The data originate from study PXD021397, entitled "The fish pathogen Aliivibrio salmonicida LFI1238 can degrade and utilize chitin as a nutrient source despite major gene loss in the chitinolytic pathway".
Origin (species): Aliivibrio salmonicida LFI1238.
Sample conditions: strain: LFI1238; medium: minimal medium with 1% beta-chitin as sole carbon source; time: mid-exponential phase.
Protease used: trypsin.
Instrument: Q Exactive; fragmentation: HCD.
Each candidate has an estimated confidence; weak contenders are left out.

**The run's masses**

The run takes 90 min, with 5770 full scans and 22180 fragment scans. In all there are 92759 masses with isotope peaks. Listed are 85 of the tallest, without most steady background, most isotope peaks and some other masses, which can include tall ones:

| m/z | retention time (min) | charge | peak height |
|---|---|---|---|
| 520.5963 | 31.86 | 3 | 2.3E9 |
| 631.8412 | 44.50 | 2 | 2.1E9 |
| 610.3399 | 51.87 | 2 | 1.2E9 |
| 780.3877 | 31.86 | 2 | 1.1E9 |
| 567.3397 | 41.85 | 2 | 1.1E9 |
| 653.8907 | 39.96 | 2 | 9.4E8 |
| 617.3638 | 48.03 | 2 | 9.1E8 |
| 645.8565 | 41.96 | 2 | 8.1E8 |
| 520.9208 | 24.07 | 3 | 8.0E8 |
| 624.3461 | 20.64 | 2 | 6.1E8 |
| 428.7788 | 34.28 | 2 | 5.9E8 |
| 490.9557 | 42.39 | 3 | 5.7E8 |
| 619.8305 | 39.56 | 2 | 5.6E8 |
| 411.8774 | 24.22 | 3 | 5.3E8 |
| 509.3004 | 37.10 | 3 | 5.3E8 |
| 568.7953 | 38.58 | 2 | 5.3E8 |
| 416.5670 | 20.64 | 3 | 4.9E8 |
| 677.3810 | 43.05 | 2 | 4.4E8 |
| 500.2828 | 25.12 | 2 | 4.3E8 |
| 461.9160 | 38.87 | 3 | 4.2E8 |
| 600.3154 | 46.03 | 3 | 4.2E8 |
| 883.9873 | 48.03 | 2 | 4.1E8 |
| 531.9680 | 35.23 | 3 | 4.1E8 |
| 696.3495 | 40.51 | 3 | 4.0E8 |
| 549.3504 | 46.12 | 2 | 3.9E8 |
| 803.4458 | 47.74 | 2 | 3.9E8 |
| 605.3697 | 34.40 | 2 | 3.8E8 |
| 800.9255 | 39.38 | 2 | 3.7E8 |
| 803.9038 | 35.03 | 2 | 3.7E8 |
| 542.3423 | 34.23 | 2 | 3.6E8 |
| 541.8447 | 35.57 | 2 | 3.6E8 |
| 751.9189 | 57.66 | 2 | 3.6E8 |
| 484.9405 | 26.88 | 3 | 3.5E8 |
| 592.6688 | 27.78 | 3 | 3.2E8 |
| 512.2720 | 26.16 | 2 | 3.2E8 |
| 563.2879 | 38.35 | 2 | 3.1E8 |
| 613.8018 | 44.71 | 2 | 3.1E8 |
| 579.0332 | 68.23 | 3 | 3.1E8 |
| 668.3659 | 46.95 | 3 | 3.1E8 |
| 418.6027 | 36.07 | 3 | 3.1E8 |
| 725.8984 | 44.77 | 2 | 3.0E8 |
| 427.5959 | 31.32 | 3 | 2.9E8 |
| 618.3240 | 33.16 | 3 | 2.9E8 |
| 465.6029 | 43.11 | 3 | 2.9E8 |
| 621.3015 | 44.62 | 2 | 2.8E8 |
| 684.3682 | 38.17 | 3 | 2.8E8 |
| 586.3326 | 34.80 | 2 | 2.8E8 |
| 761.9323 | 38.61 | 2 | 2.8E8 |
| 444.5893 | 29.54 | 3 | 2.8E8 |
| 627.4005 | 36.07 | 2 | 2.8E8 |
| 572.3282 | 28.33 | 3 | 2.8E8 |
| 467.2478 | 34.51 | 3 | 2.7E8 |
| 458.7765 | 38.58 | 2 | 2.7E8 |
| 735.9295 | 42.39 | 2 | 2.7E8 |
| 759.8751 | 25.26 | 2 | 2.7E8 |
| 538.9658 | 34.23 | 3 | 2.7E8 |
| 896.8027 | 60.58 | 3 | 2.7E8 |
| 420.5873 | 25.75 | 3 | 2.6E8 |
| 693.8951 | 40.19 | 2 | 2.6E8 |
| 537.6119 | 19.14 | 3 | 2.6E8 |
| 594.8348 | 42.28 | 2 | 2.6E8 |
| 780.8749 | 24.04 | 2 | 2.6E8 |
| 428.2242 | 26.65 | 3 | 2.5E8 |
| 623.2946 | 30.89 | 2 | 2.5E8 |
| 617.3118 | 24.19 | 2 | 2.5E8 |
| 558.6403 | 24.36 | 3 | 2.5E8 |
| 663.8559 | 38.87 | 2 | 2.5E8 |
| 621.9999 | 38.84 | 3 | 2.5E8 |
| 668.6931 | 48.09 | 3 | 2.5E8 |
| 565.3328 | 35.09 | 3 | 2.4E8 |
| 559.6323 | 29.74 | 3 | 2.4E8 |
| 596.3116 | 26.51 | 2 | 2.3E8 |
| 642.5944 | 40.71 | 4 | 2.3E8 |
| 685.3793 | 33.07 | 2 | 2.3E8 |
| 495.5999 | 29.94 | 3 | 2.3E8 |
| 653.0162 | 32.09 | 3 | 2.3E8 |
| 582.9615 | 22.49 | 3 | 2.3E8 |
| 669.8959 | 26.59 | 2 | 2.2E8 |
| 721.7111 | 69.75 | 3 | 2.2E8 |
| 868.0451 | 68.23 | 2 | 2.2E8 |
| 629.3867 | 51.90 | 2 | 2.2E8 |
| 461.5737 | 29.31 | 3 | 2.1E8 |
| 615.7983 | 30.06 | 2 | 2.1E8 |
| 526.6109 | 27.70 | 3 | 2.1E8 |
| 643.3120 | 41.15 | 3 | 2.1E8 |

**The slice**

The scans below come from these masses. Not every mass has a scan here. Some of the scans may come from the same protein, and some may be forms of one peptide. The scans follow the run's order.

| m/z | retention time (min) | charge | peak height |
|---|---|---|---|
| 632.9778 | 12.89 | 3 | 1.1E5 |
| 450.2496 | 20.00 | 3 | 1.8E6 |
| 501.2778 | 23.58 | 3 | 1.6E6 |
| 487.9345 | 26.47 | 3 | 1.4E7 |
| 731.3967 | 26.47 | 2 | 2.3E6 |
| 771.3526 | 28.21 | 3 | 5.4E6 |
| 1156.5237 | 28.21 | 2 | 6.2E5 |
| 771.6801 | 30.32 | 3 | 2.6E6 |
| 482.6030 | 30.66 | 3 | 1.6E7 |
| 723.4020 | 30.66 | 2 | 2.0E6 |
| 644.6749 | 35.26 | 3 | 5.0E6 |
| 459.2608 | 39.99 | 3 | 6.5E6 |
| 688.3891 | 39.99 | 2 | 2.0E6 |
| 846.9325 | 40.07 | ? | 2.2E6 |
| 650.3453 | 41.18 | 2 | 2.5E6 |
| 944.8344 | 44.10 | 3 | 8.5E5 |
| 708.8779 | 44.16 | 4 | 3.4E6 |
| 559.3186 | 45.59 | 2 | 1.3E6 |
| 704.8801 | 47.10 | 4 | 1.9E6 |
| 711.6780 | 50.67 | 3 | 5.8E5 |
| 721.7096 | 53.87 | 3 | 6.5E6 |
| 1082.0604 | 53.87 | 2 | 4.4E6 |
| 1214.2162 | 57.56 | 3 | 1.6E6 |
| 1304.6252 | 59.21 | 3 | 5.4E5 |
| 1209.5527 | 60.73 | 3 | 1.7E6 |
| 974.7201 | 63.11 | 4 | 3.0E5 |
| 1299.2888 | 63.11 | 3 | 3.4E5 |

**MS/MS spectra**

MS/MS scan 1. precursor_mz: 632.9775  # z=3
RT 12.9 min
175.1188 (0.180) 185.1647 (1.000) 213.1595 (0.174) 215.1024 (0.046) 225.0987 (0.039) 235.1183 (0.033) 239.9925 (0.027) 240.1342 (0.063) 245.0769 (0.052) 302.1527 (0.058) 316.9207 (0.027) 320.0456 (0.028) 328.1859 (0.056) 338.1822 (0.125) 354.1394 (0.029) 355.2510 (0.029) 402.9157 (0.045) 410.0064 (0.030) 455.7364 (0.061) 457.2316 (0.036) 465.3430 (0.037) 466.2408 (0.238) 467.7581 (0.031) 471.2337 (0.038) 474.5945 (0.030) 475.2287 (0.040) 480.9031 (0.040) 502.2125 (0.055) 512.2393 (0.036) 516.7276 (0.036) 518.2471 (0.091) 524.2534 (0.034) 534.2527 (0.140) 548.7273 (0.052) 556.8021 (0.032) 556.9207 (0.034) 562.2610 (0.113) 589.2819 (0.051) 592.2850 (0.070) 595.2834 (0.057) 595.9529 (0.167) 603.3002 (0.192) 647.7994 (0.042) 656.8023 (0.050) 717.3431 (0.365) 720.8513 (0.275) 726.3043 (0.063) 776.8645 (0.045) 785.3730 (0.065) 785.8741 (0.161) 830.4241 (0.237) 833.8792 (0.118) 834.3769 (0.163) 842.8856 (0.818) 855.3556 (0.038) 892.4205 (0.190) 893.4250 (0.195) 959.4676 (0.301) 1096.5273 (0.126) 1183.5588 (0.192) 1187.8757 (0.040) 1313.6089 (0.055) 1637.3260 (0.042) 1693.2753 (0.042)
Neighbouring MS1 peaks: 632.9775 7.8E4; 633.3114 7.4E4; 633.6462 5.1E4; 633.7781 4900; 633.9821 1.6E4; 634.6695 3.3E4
Interpretation: IVDEKESHELNHQYR (0.99)
Peak labels:
ion	m/z
a2	185.16
y13++	842.89
y5	717.34
y7	959.47
y11++	720.85
y3	466.24
y6	830.42
y9	1183.56
y4	603.30
y14++	892.42
y1	175.12
b2	213.16
y13-NH3++	834.38
b9++	534.25
y8	1096.53
y2	338.18
y13-H2O++	833.88
y13+++	562.26
y9++	592.29
y12++	785.37
y4++	302.15
y14+++	595.28
b3	328.19
int(DEKE)	502.21
int(DE)	245.08
y10++	656.80
int(VD)	215.10
y12-NH3++	776.86
y10-H2O++	647.80
int(SH)	225.10
y7-H2O++	471.23
b4	457.23
int(ESH)	354.14

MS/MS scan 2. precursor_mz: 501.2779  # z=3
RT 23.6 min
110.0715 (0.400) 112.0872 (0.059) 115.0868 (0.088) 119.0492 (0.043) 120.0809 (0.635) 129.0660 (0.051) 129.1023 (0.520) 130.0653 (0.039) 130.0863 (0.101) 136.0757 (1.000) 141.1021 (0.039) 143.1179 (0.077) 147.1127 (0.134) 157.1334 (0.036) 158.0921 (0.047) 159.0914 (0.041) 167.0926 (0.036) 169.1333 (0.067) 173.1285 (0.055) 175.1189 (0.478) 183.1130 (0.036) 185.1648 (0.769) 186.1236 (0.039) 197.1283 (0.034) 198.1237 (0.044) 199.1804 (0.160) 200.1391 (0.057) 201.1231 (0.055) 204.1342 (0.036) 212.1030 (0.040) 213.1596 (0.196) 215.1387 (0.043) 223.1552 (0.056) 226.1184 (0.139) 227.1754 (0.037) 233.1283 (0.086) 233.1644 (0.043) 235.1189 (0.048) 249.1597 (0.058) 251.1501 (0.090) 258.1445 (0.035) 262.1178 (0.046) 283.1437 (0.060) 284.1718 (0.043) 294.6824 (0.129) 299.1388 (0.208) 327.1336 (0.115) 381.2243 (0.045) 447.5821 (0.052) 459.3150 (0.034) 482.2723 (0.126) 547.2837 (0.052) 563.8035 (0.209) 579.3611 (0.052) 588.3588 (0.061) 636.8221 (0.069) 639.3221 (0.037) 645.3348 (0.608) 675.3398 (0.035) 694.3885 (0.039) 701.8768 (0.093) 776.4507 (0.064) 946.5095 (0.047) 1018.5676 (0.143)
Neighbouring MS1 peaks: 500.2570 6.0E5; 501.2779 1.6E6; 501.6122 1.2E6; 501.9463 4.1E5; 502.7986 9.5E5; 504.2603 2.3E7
Interpretation: VIYYFLDEKRR (0.99)
Peak labels:
ion	m/z
Y immonium	136.08
a2	185.16
F immonium	120.08
y9++	645.33
y1	175.12
y8++	563.80
int(YY-CO)	299.14
b2	213.16
y4++	294.68
y7++	482.27
int(YY)	327.13
y10++	701.88
y9-NH3++	636.82
y4	588.36
R-NH3 immonium	112.09
y1-NH3	158.09
y7-NH3	946.51
int(EK)	258.14
y3	459.32

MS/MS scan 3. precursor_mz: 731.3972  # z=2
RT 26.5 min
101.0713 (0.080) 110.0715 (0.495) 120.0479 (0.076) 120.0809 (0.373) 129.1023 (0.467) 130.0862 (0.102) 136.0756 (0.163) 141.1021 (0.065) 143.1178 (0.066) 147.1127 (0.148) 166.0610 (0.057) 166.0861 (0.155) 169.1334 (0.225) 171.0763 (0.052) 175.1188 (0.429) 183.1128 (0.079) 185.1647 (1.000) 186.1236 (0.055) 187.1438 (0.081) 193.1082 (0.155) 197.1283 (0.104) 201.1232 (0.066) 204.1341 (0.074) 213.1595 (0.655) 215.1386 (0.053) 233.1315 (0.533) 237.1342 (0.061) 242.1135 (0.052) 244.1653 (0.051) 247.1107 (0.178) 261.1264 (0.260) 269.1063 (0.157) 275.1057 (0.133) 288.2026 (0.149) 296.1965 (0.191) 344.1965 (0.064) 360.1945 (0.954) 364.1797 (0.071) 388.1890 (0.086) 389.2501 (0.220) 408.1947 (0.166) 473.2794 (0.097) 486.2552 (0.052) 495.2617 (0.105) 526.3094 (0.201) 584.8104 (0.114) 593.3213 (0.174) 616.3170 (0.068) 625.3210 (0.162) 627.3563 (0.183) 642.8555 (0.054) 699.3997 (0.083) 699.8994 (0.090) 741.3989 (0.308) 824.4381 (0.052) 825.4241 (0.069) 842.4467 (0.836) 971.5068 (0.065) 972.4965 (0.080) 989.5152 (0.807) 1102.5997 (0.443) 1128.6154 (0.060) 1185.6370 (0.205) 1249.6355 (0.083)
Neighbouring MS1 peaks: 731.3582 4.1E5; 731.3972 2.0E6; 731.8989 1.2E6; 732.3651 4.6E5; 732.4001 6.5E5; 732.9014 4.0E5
Interpretation: LVM[+15.9949]LFTNTHTIR (0.99)
Peak labels:
ion	m/z
a2	185.16
b3	360.19
y7	842.45
y8	989.52
b2	213.16
int(M[+15.9949]L-CO)	233.13
H immonium	110.07
y9	1102.60
y1	175.12
F immonium	120.08
y6	741.40
int(M[+15.9949]L)	261.13
y3	389.25
y10-CH4SO	1185.64
y4	526.31
b3-CH4SO	296.20
y5	627.36
int(VM[+15.9949])	247.11
y10-CH4SO++	593.32
int(M[+15.9949]LF)	408.19
y10++	625.32
y2	288.20
y8++	495.26
int(TI-H2O)	197.13
b4	473.28
precursor-CH4SO++ iso1	699.90
y10	1249.64
precursor-CH4SO++	699.40
int(TI-CO)	187.14
y8-NH3	972.50
y7-NH3	825.42
y10-H2O++	616.32
y8-H2O	971.51
int(TI)	215.14
y8-H2O++	486.26
y7-H2O	824.44

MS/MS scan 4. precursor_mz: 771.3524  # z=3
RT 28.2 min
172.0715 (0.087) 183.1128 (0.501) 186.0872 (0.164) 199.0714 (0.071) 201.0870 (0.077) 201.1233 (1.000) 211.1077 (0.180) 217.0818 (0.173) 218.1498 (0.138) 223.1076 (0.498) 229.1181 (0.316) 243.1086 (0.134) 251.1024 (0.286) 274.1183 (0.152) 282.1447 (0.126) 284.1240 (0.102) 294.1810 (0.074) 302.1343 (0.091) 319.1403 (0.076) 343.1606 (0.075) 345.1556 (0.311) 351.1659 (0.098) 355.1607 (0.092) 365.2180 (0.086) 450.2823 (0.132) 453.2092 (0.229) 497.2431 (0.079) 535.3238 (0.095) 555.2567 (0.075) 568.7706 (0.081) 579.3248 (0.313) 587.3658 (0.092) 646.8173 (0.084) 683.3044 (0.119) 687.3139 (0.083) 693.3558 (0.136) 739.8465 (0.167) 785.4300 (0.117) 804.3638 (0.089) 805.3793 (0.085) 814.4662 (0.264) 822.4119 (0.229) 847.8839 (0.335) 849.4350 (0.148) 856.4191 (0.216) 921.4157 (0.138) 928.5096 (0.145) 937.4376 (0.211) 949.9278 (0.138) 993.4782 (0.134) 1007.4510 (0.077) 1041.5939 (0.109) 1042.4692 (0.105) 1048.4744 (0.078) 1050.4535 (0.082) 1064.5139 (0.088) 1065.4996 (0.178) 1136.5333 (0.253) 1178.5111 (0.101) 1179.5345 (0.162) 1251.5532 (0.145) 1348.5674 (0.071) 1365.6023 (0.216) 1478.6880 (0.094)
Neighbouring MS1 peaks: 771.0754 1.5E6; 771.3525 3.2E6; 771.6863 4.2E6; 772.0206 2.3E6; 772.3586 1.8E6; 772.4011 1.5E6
Interpretation: EVANGFSELNDAQDQDERFK (0.99)
Peak labels:
ion	m/z
a2	201.12
y14++	847.88
b2	229.12
y4	579.32
y9	1136.53
b5-H2O	453.21
y6	822.41
y11	1365.60
y7	937.44
b2-H2O	211.11
y8	1065.50
int(SE)	217.08
y12++	739.85
int(AN)	186.09
y10	1251.55
y15++	921.42
y16++	949.93
int(ANG)	243.11
y3	450.28
b3-H2O	282.14
y11++	683.30
y18++	1042.47
y12	1478.69
y13++	804.36
int(NG)	172.07
y6-NH3	805.38
b7-H2O	687.31
y9++	568.77
y8-NH3	1048.47
int(NGF)	319.14
int(LND)	343.16
y2	294.18
int(SE-H2O)	199.07
y11-NH3	1348.57

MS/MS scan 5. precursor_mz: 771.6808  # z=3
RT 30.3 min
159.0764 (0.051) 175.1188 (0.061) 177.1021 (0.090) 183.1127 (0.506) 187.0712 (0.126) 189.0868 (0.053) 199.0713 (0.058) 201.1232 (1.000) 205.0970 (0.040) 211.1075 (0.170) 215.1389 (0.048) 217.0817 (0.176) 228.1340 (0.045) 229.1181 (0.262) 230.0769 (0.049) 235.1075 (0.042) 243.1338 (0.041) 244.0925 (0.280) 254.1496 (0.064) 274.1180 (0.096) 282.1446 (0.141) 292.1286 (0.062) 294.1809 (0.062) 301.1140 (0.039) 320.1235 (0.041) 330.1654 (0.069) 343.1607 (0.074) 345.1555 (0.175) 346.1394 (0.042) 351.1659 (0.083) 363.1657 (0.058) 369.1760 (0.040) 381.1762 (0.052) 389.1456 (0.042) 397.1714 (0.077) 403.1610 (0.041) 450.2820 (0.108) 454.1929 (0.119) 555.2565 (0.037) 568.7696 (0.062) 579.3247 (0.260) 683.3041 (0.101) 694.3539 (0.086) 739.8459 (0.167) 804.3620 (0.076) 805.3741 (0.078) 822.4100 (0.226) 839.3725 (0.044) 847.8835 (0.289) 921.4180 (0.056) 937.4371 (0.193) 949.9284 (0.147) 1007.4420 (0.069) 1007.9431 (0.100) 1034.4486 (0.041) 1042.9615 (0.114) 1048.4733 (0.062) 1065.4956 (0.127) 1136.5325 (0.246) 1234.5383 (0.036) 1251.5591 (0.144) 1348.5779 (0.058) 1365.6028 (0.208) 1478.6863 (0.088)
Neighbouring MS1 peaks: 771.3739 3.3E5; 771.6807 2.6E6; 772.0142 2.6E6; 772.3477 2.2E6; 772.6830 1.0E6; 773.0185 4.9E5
Against scan 4, this peptide measures about 0.99 Da heavier. The peaks in common include that scan's y11, y11++, y12, y12++, y13++, y14++, y15++ and y16++. Moved by the same mass, divided by the ion's charge: scan 4's y18++ to 1042.96.
Interpretation: EVAN[+0.9840]GFSELNDAQDQDERFK (0.99)
Peak labels:
ion	m/z
a2	201.12
y14++	847.88
int(QD)	244.09
b2	229.12
y4	579.32
y9	1136.53
y6	822.41
y11	1365.60
y7	937.44
int(SE)	217.08
b2-H2O	211.11
y12++	739.85
y16++	949.93
y10	1251.56
b3-H2O	282.14
y8	1065.50
int(AN[+0.9840])	187.07
b5-H2O	454.19
y18++	1042.96
y3	450.28
y11++	683.30
y17++ iso1	1007.94
int(GFS-H2O)	274.12
int(GF-CO)	177.10
y12	1478.69
y5	694.35
b4-H2O	397.17
y13++	804.36
int(LND)	343.16
int(SEL)	330.17
y17++	1007.44
y8-NH3	1048.47
y2	294.18
y9++	568.77
int(GFS)	292.13
y11-NH3	1348.58
int(SE-H2O)	199.07
y15++	921.42
int(SE-CO)	189.09
int(AN[+0.9840]-CO)	159.08
int(ND)	230.08
int(EL-CO)	215.14
int(LN)	228.13
y14-NH3++	839.37
int(FS)	235.11
int(EL)	243.13
int(N[+0.9840]GF)	320.12
y18-NH3++	1034.45
int(GF)	205.10
int(NDA)	301.11
y10-NH3	1234.54

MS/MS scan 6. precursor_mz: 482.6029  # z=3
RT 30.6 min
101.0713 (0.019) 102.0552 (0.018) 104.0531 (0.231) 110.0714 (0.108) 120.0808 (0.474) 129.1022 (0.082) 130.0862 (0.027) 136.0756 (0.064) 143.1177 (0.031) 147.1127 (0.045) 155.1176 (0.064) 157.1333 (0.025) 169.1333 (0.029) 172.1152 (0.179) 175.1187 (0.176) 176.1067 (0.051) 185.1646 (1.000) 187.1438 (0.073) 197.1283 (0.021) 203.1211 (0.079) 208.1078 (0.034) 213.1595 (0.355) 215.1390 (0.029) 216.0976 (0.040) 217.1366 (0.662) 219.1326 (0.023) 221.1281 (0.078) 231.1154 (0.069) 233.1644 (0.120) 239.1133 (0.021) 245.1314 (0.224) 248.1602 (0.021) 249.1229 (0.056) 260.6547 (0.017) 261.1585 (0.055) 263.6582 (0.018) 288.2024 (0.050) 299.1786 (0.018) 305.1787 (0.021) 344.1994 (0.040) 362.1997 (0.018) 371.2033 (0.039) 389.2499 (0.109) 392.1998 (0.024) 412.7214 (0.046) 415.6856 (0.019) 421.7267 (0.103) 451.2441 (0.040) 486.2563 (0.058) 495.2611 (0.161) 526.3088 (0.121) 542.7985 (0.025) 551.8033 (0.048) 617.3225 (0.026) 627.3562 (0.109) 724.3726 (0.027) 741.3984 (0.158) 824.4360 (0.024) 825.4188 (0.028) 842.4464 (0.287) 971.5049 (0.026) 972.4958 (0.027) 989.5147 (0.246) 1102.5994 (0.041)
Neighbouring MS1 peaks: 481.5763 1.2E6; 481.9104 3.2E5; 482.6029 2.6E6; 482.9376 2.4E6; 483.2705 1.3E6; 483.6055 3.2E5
Against scan 3, this peptide measures about 15.99 Da lighter. Shared peaks include scan 3's y3, y4, y5, y6, y7, y8, y8++ and y9. Shifted by that mass, divided by the ion's charge: that scan's b3 to 344.20, y10++ to 617.32.
Interpretation: LVMLFTNTHTIR (0.99)
Peak labels:
ion	m/z
a2	185.16
int(ML-CO)	217.14
F immonium	120.08
b2	213.16
y7	842.45
y8	989.51
M immonium	104.05
int(ML)	245.13
y1	175.12
y8++	495.26
y6	741.40
y4	526.31
int(LF-CO)	233.16
y3	389.25
y5	627.36
H immonium	110.07
y7++	421.73
int(VM-CO)	203.12
int(FT-CO)	221.13
int(TI-CO)	187.14
int(VM)	231.12
y8-H2O++	486.26
int(FT)	249.12
int(LF)	261.16
y2	288.20
y9++	551.80
y7-H2O++	412.72
y9	1102.60
int(TN)	216.10
b3	344.20
y6++	371.20
int(TI)	215.14
y7-NH3	825.42
y6-NH3	724.37
y8-NH3	972.50
y10++	617.32
y8-H2O	971.50
y9-H2O++	542.80
int(MLF)	392.20
y7-H2O	824.44
int(TI-H2O)	197.13
int(TH)	239.11
y5-H2O++	305.18
y4++	263.66
y6-H2O++	362.20

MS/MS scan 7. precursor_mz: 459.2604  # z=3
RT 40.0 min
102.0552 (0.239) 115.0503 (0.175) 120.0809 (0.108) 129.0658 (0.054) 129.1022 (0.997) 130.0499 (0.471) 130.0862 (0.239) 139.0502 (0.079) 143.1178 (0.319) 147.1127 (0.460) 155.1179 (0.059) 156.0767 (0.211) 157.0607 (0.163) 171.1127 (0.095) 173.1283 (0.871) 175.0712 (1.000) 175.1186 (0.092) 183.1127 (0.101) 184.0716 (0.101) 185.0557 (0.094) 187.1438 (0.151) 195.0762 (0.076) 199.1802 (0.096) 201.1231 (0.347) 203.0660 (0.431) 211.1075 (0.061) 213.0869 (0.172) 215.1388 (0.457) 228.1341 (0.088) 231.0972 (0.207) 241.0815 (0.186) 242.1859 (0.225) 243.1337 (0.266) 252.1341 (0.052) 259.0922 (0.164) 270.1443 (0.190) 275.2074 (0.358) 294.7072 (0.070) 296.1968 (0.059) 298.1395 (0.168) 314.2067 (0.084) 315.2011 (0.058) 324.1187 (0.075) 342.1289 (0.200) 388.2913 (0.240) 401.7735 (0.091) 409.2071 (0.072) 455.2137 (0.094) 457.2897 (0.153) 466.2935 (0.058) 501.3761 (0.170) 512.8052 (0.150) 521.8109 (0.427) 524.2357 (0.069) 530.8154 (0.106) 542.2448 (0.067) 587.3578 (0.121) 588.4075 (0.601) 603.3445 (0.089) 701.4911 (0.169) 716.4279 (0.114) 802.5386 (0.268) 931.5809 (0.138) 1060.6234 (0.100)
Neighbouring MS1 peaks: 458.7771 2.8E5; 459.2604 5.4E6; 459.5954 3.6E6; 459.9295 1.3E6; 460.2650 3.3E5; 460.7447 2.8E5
Interpretation: DSIEETLSLLKK (0.99)
Peak labels:
ion	m/z
a2	175.07
y1-H2O	129.10
int(SI-CO)	173.13
y5	588.41
y1	147.11
int(TL)	215.14
b2	203.07
y9-H2O++	521.81
y2	275.21
int(SI)	201.12
y7	802.54
int(IE)	243.13
y3	388.29
E immonium	102.06
y1-NH3	130.09
int(LK)	242.19
int(ET)	231.10
int(EE-H2O)	241.08
int(ET-H2O)	213.09
y4	501.38
y6	701.49
b3-H2O	298.14
int(EE)	259.09
y8-H2O++	457.29
int(TL-CO)	187.14
y8	931.58
y10++	587.36
y9++	530.82
int(SI-H2O)	183.11
y9	1060.62
b2-H2O	185.06
y7++	401.77
int(LSL)	314.21
y5++	294.71
int(LSL-H2O)	296.20
y8++	466.29

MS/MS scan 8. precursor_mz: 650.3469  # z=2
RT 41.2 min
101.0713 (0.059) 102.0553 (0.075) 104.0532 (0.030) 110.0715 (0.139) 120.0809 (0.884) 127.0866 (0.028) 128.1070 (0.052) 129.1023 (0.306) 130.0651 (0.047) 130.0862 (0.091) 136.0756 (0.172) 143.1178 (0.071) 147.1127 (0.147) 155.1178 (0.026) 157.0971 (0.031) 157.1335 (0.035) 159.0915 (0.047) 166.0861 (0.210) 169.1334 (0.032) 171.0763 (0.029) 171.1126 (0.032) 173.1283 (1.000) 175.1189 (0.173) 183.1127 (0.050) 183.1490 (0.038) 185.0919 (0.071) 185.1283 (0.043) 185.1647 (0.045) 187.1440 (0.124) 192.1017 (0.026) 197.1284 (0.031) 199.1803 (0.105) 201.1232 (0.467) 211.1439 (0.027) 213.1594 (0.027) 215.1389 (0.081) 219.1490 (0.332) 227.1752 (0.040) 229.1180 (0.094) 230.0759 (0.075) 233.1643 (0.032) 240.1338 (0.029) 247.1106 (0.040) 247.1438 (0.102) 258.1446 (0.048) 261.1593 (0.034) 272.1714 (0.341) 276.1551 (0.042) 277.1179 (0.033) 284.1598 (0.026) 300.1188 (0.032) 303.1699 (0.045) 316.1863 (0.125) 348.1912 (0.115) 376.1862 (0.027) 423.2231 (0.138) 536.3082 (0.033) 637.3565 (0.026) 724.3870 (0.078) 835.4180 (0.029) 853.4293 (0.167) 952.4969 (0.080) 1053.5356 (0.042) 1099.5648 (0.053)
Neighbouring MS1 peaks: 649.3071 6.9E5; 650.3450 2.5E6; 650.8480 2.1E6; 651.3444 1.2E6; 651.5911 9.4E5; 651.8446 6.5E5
Interpretation: SIFVESTIFEK (0.99)
Peak labels:
ion	m/z
a2	173.13
F immonium	120.08
b2	201.12
int(FV-CO)	219.15
y1-H2O	129.10
y7	853.43
y1	147.11
y3	423.22
int(TI-CO)	187.14
b3	348.19
int(FV)	247.14
int(VE)	229.12
y1-NH3	130.09
int(TI)	215.14
y8	952.50
y6	724.39
E immonium	102.06
y9	1099.56
b2-H2O	183.11
y2-H2O	258.14
y2	276.16
int(IF)	261.16
int(FE)	277.12
y4	536.31
int(IF-CO)	233.16
int(TI-H2O)	197.13
y7-H2O	835.42
int(FVE)	376.19
y5	637.36

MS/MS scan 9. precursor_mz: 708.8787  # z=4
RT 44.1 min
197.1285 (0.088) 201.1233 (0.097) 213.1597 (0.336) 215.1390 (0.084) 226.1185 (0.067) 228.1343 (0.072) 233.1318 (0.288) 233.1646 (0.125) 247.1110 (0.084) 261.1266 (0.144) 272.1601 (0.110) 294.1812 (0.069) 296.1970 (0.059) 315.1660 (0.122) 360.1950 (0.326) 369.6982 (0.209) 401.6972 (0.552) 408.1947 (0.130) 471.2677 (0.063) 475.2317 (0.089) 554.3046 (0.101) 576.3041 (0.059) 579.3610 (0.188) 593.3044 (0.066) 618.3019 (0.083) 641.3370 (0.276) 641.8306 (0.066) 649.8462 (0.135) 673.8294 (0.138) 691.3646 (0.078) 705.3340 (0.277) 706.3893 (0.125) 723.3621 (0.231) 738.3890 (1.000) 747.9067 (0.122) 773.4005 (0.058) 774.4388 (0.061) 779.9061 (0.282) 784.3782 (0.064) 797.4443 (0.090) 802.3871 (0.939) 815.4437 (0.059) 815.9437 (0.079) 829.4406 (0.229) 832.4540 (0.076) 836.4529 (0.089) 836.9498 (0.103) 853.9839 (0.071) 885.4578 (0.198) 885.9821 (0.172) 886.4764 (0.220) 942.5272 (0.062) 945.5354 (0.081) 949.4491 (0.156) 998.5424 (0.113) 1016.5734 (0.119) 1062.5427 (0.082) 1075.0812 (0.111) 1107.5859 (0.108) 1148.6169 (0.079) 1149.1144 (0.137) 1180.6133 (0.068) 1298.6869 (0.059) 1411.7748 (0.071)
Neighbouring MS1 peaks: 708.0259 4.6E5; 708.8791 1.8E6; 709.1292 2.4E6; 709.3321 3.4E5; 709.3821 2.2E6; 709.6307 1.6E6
Compared with scan 3, this peptide measures about 1370.71 Da heavier. The peaks in common include scan 3's b2 and b3. Shifted by that mass, divided by the ion's charge: that scan's y8++ to 1180.61 (y20++ here).
Interpretation: LVM[+15.9949]LFTNTHTIRDVILFPSM[+15.9949]RPQA (0.99)
Peak labels:
ion	m/z
y19+++	738.39
y7	802.39
y7++	401.70
b2	213.16
b3	360.20
int(M[+15.9949]L-CO)	233.13
b13++	779.91
y6	705.33
y6-CH4SO	641.34
b14++	829.44
b15++ iso1	886.48
y7-CH4SO++	369.70
y8-CH4SO	885.46
b15++	885.98
y8	949.45
int(M[+15.9949]L)	261.13
y20-CH4SO++ iso1	1149.11
int(M[+15.9949]LF)	408.19
y3	315.17
y9-CH4SO	998.54
y5-CH4SO	554.30
y8++	475.23
int(TI-H2O)	197.13
int(TI)	215.14
int(VM[+15.9949])	247.11
y5	618.30
y9	1062.54
y20-CH4SO++	1148.62
y20++	1180.61
int(PQ)	226.12
y7-H2O	784.38
y4	471.27
b16++	942.53
b3-CH4SO	296.20

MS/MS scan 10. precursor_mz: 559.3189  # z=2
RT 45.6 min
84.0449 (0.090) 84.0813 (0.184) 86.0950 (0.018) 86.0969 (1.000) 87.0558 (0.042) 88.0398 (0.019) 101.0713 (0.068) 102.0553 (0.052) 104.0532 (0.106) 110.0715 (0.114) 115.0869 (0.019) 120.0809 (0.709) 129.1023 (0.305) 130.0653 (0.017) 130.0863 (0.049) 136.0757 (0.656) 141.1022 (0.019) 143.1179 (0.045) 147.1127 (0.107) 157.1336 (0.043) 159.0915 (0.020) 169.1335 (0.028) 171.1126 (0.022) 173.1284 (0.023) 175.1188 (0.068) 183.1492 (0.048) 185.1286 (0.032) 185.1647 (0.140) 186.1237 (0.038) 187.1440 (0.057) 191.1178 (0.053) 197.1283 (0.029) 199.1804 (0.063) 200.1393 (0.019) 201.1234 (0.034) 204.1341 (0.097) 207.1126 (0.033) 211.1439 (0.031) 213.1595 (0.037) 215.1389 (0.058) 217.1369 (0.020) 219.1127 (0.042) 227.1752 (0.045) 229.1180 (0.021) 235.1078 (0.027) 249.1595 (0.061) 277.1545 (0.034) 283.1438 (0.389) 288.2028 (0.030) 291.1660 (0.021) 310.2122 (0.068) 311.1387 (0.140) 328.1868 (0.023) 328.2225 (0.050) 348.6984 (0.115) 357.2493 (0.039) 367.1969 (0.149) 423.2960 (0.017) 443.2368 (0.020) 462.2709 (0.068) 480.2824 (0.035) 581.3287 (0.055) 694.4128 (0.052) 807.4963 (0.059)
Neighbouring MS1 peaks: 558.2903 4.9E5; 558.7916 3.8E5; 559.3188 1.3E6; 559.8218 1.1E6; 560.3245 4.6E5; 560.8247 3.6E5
Interpretation: FYLLTIYGK (0.99)
Peak labels:
ion	m/z
L/I immonium	86.10
F immonium	120.08
Y immonium	136.08
a2	283.14
y1-H2O	129.10
K-NH3 immonium	84.08
y3	367.20
b2	311.14
y1	147.11
y2	204.13
int(LLT-H2O)	310.21
y4-H2O	462.27
int(LL-CO)	199.18
int(YL-CO)	249.16
y7	807.50
int(LT)	215.14
int(LT-CO)	187.14
y5	581.33
y6	694.41
int(LLT)	328.22
y1-NH3	130.09
int(LL)	227.18
y2-H2O	186.12
y4	480.28
int(YL)	277.15
int(LT-H2O)	197.13
y5++	291.17

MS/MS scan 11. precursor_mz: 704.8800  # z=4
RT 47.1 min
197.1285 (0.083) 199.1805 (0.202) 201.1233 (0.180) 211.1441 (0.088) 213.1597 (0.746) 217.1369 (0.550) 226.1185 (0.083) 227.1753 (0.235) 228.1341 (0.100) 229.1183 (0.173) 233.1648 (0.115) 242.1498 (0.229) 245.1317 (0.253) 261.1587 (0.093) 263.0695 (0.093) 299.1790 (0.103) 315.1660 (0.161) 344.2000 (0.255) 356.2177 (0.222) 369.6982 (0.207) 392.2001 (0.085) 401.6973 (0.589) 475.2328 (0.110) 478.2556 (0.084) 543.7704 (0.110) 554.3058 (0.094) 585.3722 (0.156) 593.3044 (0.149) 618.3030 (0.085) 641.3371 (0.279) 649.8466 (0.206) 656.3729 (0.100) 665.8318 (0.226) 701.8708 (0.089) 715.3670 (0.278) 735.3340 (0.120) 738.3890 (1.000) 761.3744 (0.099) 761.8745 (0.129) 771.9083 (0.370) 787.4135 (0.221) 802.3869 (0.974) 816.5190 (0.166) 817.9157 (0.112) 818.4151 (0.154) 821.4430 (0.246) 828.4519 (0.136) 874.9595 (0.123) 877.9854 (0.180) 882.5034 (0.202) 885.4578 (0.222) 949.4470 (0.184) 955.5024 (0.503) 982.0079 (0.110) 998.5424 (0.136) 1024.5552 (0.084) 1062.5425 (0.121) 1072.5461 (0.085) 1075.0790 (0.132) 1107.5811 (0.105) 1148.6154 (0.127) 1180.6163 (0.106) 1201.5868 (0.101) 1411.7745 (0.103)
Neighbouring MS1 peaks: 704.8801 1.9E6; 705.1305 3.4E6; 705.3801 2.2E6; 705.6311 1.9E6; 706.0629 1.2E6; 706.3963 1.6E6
Relative to scan 9, the neutral mass is about 15.99 Da lighter. The peaks in common include that scan's y3, y5, y7, y7++, y8++, y9, y19+++ and y20++. Moved by the same mass, divided by the ion's charge: scan 9's b3 to 344.20, b13++ to 771.91, b14++ to 821.44, b15++ to 877.99.
Interpretation: LVMLFTNTHTIRDVILFPSM[+15.9949]RPQA (0.90)
Peak labels:
ion	m/z
y19+++	738.39
y7	802.39
b2	213.16
y7++	401.70
int(ML-CO)	217.14
b13++	771.91
y6-CH4SO	641.34
b3	344.20
int(ML)	245.13
b14++	821.44
int(IL)	227.18
y8-CH4SO	885.46
y20+++	787.41
y7-CH4SO++	369.70
int(IL-CO)	199.18
b15++	877.99
y3	315.17
y9-CH4SO	998.54
y20-CH4SO++	1148.62
y9	1062.54
int(LF-CO)	233.16
y8++	475.23
y20++	1180.62
y5-CH4SO	554.31
int(LF)	261.16
int(MLF)	392.20
y5	618.30
int(PQ)	226.12

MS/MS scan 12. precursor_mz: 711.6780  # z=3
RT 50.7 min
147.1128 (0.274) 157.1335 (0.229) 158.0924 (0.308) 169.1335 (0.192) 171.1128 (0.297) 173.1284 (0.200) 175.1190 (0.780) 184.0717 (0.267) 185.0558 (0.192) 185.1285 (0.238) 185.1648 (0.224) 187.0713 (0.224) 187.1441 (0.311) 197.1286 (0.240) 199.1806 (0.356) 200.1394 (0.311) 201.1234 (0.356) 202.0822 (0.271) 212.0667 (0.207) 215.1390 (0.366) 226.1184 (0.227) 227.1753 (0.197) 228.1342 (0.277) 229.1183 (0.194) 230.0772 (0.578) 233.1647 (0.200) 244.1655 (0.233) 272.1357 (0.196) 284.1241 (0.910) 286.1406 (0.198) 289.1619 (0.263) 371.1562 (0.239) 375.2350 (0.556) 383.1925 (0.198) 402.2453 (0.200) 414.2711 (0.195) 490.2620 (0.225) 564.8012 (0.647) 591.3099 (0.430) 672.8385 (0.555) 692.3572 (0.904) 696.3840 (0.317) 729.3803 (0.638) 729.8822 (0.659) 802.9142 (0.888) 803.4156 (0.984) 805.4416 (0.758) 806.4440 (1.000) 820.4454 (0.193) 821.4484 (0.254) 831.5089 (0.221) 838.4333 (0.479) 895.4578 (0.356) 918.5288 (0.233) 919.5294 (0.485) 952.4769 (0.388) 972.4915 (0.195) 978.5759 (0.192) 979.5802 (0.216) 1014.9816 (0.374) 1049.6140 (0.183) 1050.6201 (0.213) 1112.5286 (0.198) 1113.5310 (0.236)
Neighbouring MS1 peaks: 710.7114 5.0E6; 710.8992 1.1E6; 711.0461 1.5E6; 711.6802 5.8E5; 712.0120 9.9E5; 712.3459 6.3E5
Interpretation: NDNNAFITDRFEFFIGGR (0.99)
Peak labels:
ion	m/z
y13++ iso1	803.42
y13++	802.91
y1	175.12
y12++ iso1	729.88
y9++	564.80
y12++	729.38
b2	230.08
y11++	672.84
y14++	838.43
y16++	952.48
y15++	895.46
y6	696.38
y1-NH3	158.09
int(IGG)	228.13
a2	202.08
y3	289.16
b2-H2O	212.07
y4	402.25
y3-NH3	272.14
y8	972.49

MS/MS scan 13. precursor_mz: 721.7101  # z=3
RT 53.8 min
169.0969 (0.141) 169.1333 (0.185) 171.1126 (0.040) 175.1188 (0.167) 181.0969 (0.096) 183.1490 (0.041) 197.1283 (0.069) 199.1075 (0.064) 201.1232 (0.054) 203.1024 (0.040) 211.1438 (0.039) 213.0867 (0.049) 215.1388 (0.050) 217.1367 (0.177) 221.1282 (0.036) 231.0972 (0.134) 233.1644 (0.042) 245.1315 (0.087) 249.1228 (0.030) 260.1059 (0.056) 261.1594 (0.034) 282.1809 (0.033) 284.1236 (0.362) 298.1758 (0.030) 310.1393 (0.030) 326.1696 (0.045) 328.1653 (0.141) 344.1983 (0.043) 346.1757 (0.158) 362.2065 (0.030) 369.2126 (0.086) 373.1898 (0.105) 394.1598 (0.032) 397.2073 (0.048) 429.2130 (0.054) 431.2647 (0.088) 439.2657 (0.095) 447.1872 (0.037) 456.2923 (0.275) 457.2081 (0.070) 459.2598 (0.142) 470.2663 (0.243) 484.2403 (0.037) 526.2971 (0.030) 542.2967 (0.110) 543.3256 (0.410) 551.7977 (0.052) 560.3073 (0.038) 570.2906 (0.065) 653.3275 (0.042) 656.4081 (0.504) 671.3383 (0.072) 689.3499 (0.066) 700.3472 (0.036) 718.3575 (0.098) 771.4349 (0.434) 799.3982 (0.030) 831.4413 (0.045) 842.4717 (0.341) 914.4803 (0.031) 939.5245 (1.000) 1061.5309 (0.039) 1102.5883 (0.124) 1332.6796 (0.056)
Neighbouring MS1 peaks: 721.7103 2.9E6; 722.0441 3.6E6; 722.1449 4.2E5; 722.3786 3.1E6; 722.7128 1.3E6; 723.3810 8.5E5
Interpretation: LMQPTFITEYPADISPLAR (0.99)
Peak labels:
ion	m/z
y9	939.52
y6	656.41
y7	771.43
y5	543.33
int(PAD)	284.12
y8	842.47
y4	456.29
y9++	470.27
a2	217.14
y1	175.12
int(PTF)	346.18
int(PTFI)	459.26
int(PA)	169.10
int(PTF-H2O)	328.17
int(TE)	231.10
y10	1102.59
b3	373.19
b6	718.36
int(PT-H2O)	181.10
y4-NH3	439.27
b2	245.13
int(SPLA)	369.21
int(IT-H2O)	197.13
int(PTFITE)	689.35
int(PT)	199.11
y12	1332.68
int(MQ)	260.11
int(IS)	201.12
y10++	551.80
int(IT)	215.14
int(TE-H2O)	213.09
int(PADI)	397.21
b7	831.44
int(TFI-H2O)	344.20
int(FI-CO)	233.16
int(PL-CO)	183.15
int(PT-CO)	171.11
int(TE-CO)	203.10
b9	1061.53
int(PL)	211.14
int(PTFIT)	560.31
int(PADIS)	484.24
int(YPAD)	447.19
int(TF-CO)	221.13
b6-H2O	700.35
int(FI)	261.16
int(PLA)	282.18
int(TEY)	394.16
b8-H2O	914.48
y5-NH3	526.30
int(ISP)	298.18
int(TF)	249.12
int(TFI)	362.21

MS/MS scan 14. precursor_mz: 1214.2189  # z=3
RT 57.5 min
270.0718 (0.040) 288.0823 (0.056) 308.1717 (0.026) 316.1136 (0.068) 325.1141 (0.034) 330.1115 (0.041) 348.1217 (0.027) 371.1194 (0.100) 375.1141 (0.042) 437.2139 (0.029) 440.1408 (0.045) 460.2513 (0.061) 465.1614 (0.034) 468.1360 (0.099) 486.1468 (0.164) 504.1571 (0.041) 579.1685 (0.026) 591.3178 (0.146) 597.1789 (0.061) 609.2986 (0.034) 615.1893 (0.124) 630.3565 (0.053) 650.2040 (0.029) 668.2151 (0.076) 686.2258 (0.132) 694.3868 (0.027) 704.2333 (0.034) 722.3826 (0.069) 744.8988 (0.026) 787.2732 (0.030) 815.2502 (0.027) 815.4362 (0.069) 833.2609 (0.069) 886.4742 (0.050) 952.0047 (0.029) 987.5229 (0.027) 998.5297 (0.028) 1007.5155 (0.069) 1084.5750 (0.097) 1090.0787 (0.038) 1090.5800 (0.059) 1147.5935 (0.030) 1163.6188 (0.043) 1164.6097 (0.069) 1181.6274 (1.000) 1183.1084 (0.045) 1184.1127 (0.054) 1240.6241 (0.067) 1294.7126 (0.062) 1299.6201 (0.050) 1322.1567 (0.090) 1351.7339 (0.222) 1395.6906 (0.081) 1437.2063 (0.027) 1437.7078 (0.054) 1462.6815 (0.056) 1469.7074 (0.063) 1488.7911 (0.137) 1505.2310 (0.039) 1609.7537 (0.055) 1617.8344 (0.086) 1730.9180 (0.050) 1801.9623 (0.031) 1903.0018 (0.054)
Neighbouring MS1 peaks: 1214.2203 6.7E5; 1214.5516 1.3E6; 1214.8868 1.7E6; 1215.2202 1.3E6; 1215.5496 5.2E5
Interpretation: ESGDDEAM[+15.9949]FYDADYITALEHGLPPTAGQGIGIDR (0.99)
Peak labels:
ion	m/z
y12	1181.63
y14	1351.73
b5-H2O	486.15
y12++	591.32
y15	1488.79
b7-H2O	686.23
b6-H2O	615.19
b4-H2O	371.12
y11	1084.58
y25++	1322.16
y16	1617.83
y26++	1395.69
y8	815.44
y12-NH3	1164.61
b8-H2O	833.26
int(DEA)	316.11
y24++	1240.62
y13	1294.71
y4	460.25
y21++ iso1	1090.58
int(GDD)	288.08
y19	1903.00
y6	630.36
y17	1730.92
y9	886.47
y23++	1183.11
y12-H2O	1163.62
int(SGDD)	375.11
int(EAM[+15.9949]-H2O)	330.11
b5	504.16
y21++	1090.08
b7	704.23
int(YDAD)	465.16
y18	1801.96
y22++	1147.59
b8-CH4SO	787.27
int(LEHG)	437.21
y19++	952.00
y10	987.52
int(EAM[+15.9949])	348.12
int(HGL)	308.17
y15++	744.90

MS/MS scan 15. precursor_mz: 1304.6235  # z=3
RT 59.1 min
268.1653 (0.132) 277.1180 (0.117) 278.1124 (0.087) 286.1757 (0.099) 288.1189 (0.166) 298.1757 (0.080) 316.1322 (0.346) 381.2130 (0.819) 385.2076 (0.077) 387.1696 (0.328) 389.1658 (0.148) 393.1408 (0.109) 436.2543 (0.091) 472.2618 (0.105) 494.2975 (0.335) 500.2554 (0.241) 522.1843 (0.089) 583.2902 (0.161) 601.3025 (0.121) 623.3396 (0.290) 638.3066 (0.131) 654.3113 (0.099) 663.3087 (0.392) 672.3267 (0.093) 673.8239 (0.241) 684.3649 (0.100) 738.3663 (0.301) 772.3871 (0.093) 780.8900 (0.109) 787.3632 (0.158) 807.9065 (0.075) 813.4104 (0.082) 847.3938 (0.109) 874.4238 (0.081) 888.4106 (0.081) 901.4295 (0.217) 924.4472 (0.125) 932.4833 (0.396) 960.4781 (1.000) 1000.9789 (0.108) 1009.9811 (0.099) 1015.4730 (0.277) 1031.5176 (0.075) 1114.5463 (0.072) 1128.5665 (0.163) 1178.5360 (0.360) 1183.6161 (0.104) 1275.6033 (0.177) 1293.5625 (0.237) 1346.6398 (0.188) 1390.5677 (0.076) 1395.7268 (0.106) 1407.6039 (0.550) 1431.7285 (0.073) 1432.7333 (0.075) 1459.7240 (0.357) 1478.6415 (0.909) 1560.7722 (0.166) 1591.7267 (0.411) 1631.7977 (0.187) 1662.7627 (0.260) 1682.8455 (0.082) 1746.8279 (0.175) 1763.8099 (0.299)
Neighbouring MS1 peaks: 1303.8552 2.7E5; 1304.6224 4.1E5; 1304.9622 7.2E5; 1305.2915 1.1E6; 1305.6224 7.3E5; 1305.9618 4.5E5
Interpretation: FETERPSLPAM[+15.9949]ALTADTSTLTAIANDYNYDEIFSK (0.99)
Peak labels:
ion	m/z
b8	960.48
y12	1478.64
y3	381.21
y11	1407.60
y13	1591.73
a8	932.48
b5	663.31
y9	1178.54
b13	1459.72
int(PAM[+15.9949])	316.13
y4	494.30
int(PAM[+15.9949]A)	387.17
y6	738.37
y15	1763.81
y5	623.34
y8	1015.47
y14	1662.76
b12++	673.82
int(PAM[+15.9949]AL)	500.26
y10	1293.56
y7	901.43
b12	1346.64
b15	1631.80
b11	1275.60
b16	1746.83
int(TAD)	288.12
b14	1560.77
b10	1128.57
y13-H2O++	787.36
int(TADT)	389.17
int(ALT-H2O)	268.17
b11++	638.31
b17++	924.45
int(PAM[+15.9949]ALT)	601.30
b2	277.12
b7	847.39
b14++	780.89
int(NDY)	393.14
b13-CH4SO	1395.73
b19-NH3++	1009.98
int(ALT)	286.18
int(NYDE)	522.18
int(YN)	278.11
b16-CH4SO	1682.85
int(PSL)	298.18
y11-NH3	1390.57
a13 iso1	1432.73
a13	1431.73

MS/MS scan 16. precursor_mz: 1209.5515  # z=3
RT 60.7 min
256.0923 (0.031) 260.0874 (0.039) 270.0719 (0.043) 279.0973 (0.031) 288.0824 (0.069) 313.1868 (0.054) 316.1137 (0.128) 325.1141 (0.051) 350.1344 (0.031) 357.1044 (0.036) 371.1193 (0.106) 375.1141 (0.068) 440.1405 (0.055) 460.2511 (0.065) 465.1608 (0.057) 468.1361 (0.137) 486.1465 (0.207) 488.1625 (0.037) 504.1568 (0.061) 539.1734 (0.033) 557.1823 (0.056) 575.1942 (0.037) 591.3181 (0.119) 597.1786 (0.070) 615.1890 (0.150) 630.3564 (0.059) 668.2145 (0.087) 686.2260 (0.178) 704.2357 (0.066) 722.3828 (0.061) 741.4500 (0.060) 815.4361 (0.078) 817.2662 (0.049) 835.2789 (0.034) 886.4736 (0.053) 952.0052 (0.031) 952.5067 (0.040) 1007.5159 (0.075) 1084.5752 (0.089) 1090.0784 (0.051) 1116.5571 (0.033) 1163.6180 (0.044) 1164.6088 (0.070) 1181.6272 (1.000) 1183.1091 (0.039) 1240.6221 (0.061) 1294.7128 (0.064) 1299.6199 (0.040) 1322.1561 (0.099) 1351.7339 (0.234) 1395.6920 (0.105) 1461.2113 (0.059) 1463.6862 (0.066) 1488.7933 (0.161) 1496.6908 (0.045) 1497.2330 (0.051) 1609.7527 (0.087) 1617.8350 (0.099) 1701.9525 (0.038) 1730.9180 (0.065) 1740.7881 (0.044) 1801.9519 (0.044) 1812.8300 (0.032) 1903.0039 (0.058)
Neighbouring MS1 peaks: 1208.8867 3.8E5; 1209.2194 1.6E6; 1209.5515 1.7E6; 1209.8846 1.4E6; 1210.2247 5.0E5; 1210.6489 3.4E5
Interpretation: ESGDDEAMFYDADYITALEHGLPPTAGQGIGIDR via the M+2 peak (0.99)
Peak labels:
ion	m/z
y12	1181.63
y14	1351.73
b5-H2O	486.15
b7-H2O	686.23
y15	1488.79
b6-H2O	615.19
int(DEA)	316.11
y12++	591.32
b4-H2O	371.12
y26++	1395.69
y16	1617.84
y25++	1322.16
y11	1084.58
y30-H2O++	1609.75
y8	815.44
y12-NH3	1164.61
int(GDD)	288.08
int(SGDD)	375.11
b7	704.24
y4	460.25
y17	1730.92
y13	1294.71
b5	504.16
y24++	1240.62
y27++	1461.21
y6	630.36
y19	1903.00
int(YDAD)	465.16
y9	886.47
y21++	1090.08
b8-H2O	817.27
y12-H2O	1163.62
y18	1801.95
y19++ iso1	952.51
int(SGD)	260.09
y23++	1183.11
b8	835.28
precursor++	1812.83
int(YDA)	350.13
y19++	952.01
b3-H2O	256.09
int(YD)	279.10

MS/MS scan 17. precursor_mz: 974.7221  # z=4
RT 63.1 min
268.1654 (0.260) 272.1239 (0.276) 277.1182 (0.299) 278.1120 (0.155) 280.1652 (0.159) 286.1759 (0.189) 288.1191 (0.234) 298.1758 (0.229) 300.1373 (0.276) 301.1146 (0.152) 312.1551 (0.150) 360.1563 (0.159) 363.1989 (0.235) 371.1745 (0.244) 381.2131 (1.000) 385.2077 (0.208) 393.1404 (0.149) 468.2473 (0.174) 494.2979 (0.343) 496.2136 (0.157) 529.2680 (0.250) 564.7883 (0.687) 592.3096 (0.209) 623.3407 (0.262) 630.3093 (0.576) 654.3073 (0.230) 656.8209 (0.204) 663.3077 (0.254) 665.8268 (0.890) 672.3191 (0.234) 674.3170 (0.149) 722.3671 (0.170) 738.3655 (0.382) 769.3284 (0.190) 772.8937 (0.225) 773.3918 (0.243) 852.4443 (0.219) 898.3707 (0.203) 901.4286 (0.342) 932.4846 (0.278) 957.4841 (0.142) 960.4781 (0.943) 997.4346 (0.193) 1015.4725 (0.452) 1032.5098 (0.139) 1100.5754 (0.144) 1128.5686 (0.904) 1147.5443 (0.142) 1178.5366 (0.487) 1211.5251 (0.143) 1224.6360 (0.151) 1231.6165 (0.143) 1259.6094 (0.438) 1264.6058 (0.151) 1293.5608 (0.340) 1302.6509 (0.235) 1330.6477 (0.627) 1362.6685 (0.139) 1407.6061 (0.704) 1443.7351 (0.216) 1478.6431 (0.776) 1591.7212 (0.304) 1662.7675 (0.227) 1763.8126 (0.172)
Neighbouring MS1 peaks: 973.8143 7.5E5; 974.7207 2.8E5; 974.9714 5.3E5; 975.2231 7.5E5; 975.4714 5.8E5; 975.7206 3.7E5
Compared with scan 15, this peptide measures about 15.99 Da lighter. Shared peaks include that scan's y8, y9, y10, y11, y12, y13, y14 and y15. Moved by the same mass, divided by the ion's charge: scan 15's b11 to 1259.61, b11++ to 630.31, b12 to 1330.65, b12++ to 665.83, b13 to 1443.74.
Interpretation: FETERPSLPAMALTADTSTLTAIANDYNYDEIFSK (0.99)
Peak labels:
ion	m/z
y3	381.21
b8	960.48
b10	1128.57
b12++	665.83
y12	1478.64
y11	1407.61
b10++	564.79
b12	1330.65
b11++	630.31
y9	1178.54
y8	1015.47
b11	1259.61
y6	738.37
y4	494.30
y7	901.43
y10	1293.56
y13	1591.72
b2	277.12
a8	932.48
int(PAM)	300.14
y5	623.34
int(ALT-H2O)	268.17
b5	663.31
b9++	529.27
int(PAMA)	371.17
b14++ iso1	773.39
a12	1302.65
y3-H2O	363.20
int(TAD)	288.12
int(PSL)	298.18
y14	1662.77
b14++	772.89
b13	1443.74
b12-H2O++	656.82
int(ALT)	286.18
y15	1763.81
b13++	722.37
int(PSL-H2O)	280.17
b3-H2O	360.16
int(YN)	278.11
int(AND)	301.11
int(NDY)	393.14
a10	1100.58
a11	1231.62

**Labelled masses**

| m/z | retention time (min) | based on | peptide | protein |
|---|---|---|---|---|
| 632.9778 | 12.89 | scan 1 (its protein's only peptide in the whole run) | IVDEKESHELNHQYR | ybeY (rests on one peptide) |
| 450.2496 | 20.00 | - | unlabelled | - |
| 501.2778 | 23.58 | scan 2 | VIYYFLDEKRR | Toxin HigB-2 (B6EME7) |
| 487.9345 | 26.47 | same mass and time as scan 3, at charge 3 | LVM[+15.9949]LFTNTHTIR | lysS |
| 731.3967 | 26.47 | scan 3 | LVM[+15.9949]LFTNTHTIR | lysS |
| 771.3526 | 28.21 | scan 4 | EVANGFSELNDAQDQDERFK | lysS |
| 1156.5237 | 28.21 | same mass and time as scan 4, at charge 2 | EVANGFSELNDAQDQDERFK | lysS |
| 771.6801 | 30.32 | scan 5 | EVAN[+0.9840]GFSELNDAQDQDERFK | lysS |
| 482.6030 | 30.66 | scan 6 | LVMLFTNTHTIR | lysS |
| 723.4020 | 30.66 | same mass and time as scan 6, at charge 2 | LVMLFTNTHTIR | lysS |
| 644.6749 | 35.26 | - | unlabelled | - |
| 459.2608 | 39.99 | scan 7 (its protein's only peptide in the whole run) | DSIEETLSLLKK | TatD related DNase (B6EHB1) (rests on one peptide) |
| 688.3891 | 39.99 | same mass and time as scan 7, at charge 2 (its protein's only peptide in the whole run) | DSIEETLSLLKK | TatD related DNase (B6EHB1) (rests on one peptide) |
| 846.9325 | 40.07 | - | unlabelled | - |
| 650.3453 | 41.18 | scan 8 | SIFVESTIFEK | Toxin HigB-2 (B6EME7) |
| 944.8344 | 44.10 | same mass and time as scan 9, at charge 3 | LVM[+15.9949]LFTNTHTIRDVILFPSM[+15.9949]RPQA | lysS |
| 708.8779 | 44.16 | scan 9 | LVM[+15.9949]LFTNTHTIRDVILFPSM[+15.9949]RPQA | lysS |
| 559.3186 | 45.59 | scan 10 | FYLLTIYGK | Toxin HigB-2 (B6EME7) |
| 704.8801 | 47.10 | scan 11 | LVMLFTNTHTIRDVILFPSM[+15.9949]RPQA | lysS |
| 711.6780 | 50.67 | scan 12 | NDNNAFITDRFEFFIGGR | lysS |
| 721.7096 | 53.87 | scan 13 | LMQPTFITEYPADISPLAR | lysS |
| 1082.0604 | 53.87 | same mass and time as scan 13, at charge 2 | LMQPTFITEYPADISPLAR | lysS |
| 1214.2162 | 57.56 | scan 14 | ESGDDEAM[+15.9949]FYDADYITALEHGLPPTAGQGIGIDR | lysS |
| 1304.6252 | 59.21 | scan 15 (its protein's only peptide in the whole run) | FETERPSLPAM[+15.9949]ALTADTSTLTAIANDYNYDEIFSK | diaA (rests on one peptide) |
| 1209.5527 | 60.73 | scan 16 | ESGDDEAMFYDADYITALEHGLPPTAGQGIGIDR via the M+2 peak | lysS |
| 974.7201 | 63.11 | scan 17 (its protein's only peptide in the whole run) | FETERPSLPAMALTADTSTLTAIANDYNYDEIFSK | diaA (rests on one peptide) |
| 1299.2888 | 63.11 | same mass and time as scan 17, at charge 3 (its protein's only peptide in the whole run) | FETERPSLPAMALTADTSTLTAIANDYNYDEIFSK | diaA (rests on one peptide) |

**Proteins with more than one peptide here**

- Scans 2, 8 and 10: 3 peptides of Toxin HigB-2 (VSAL_I1646, B6EME7). These scans cover residues 11-21 and 73-92 of its 118 residues.
- Scans 3, 4, 5, 6, 9, 11, 12, 13, 14 and 16: 6 peptides of Lysine--tRNA ligase (lysS, B6EMX2). These scans cover residues 380-398, 400-437 and 444-501 of its 501 residues.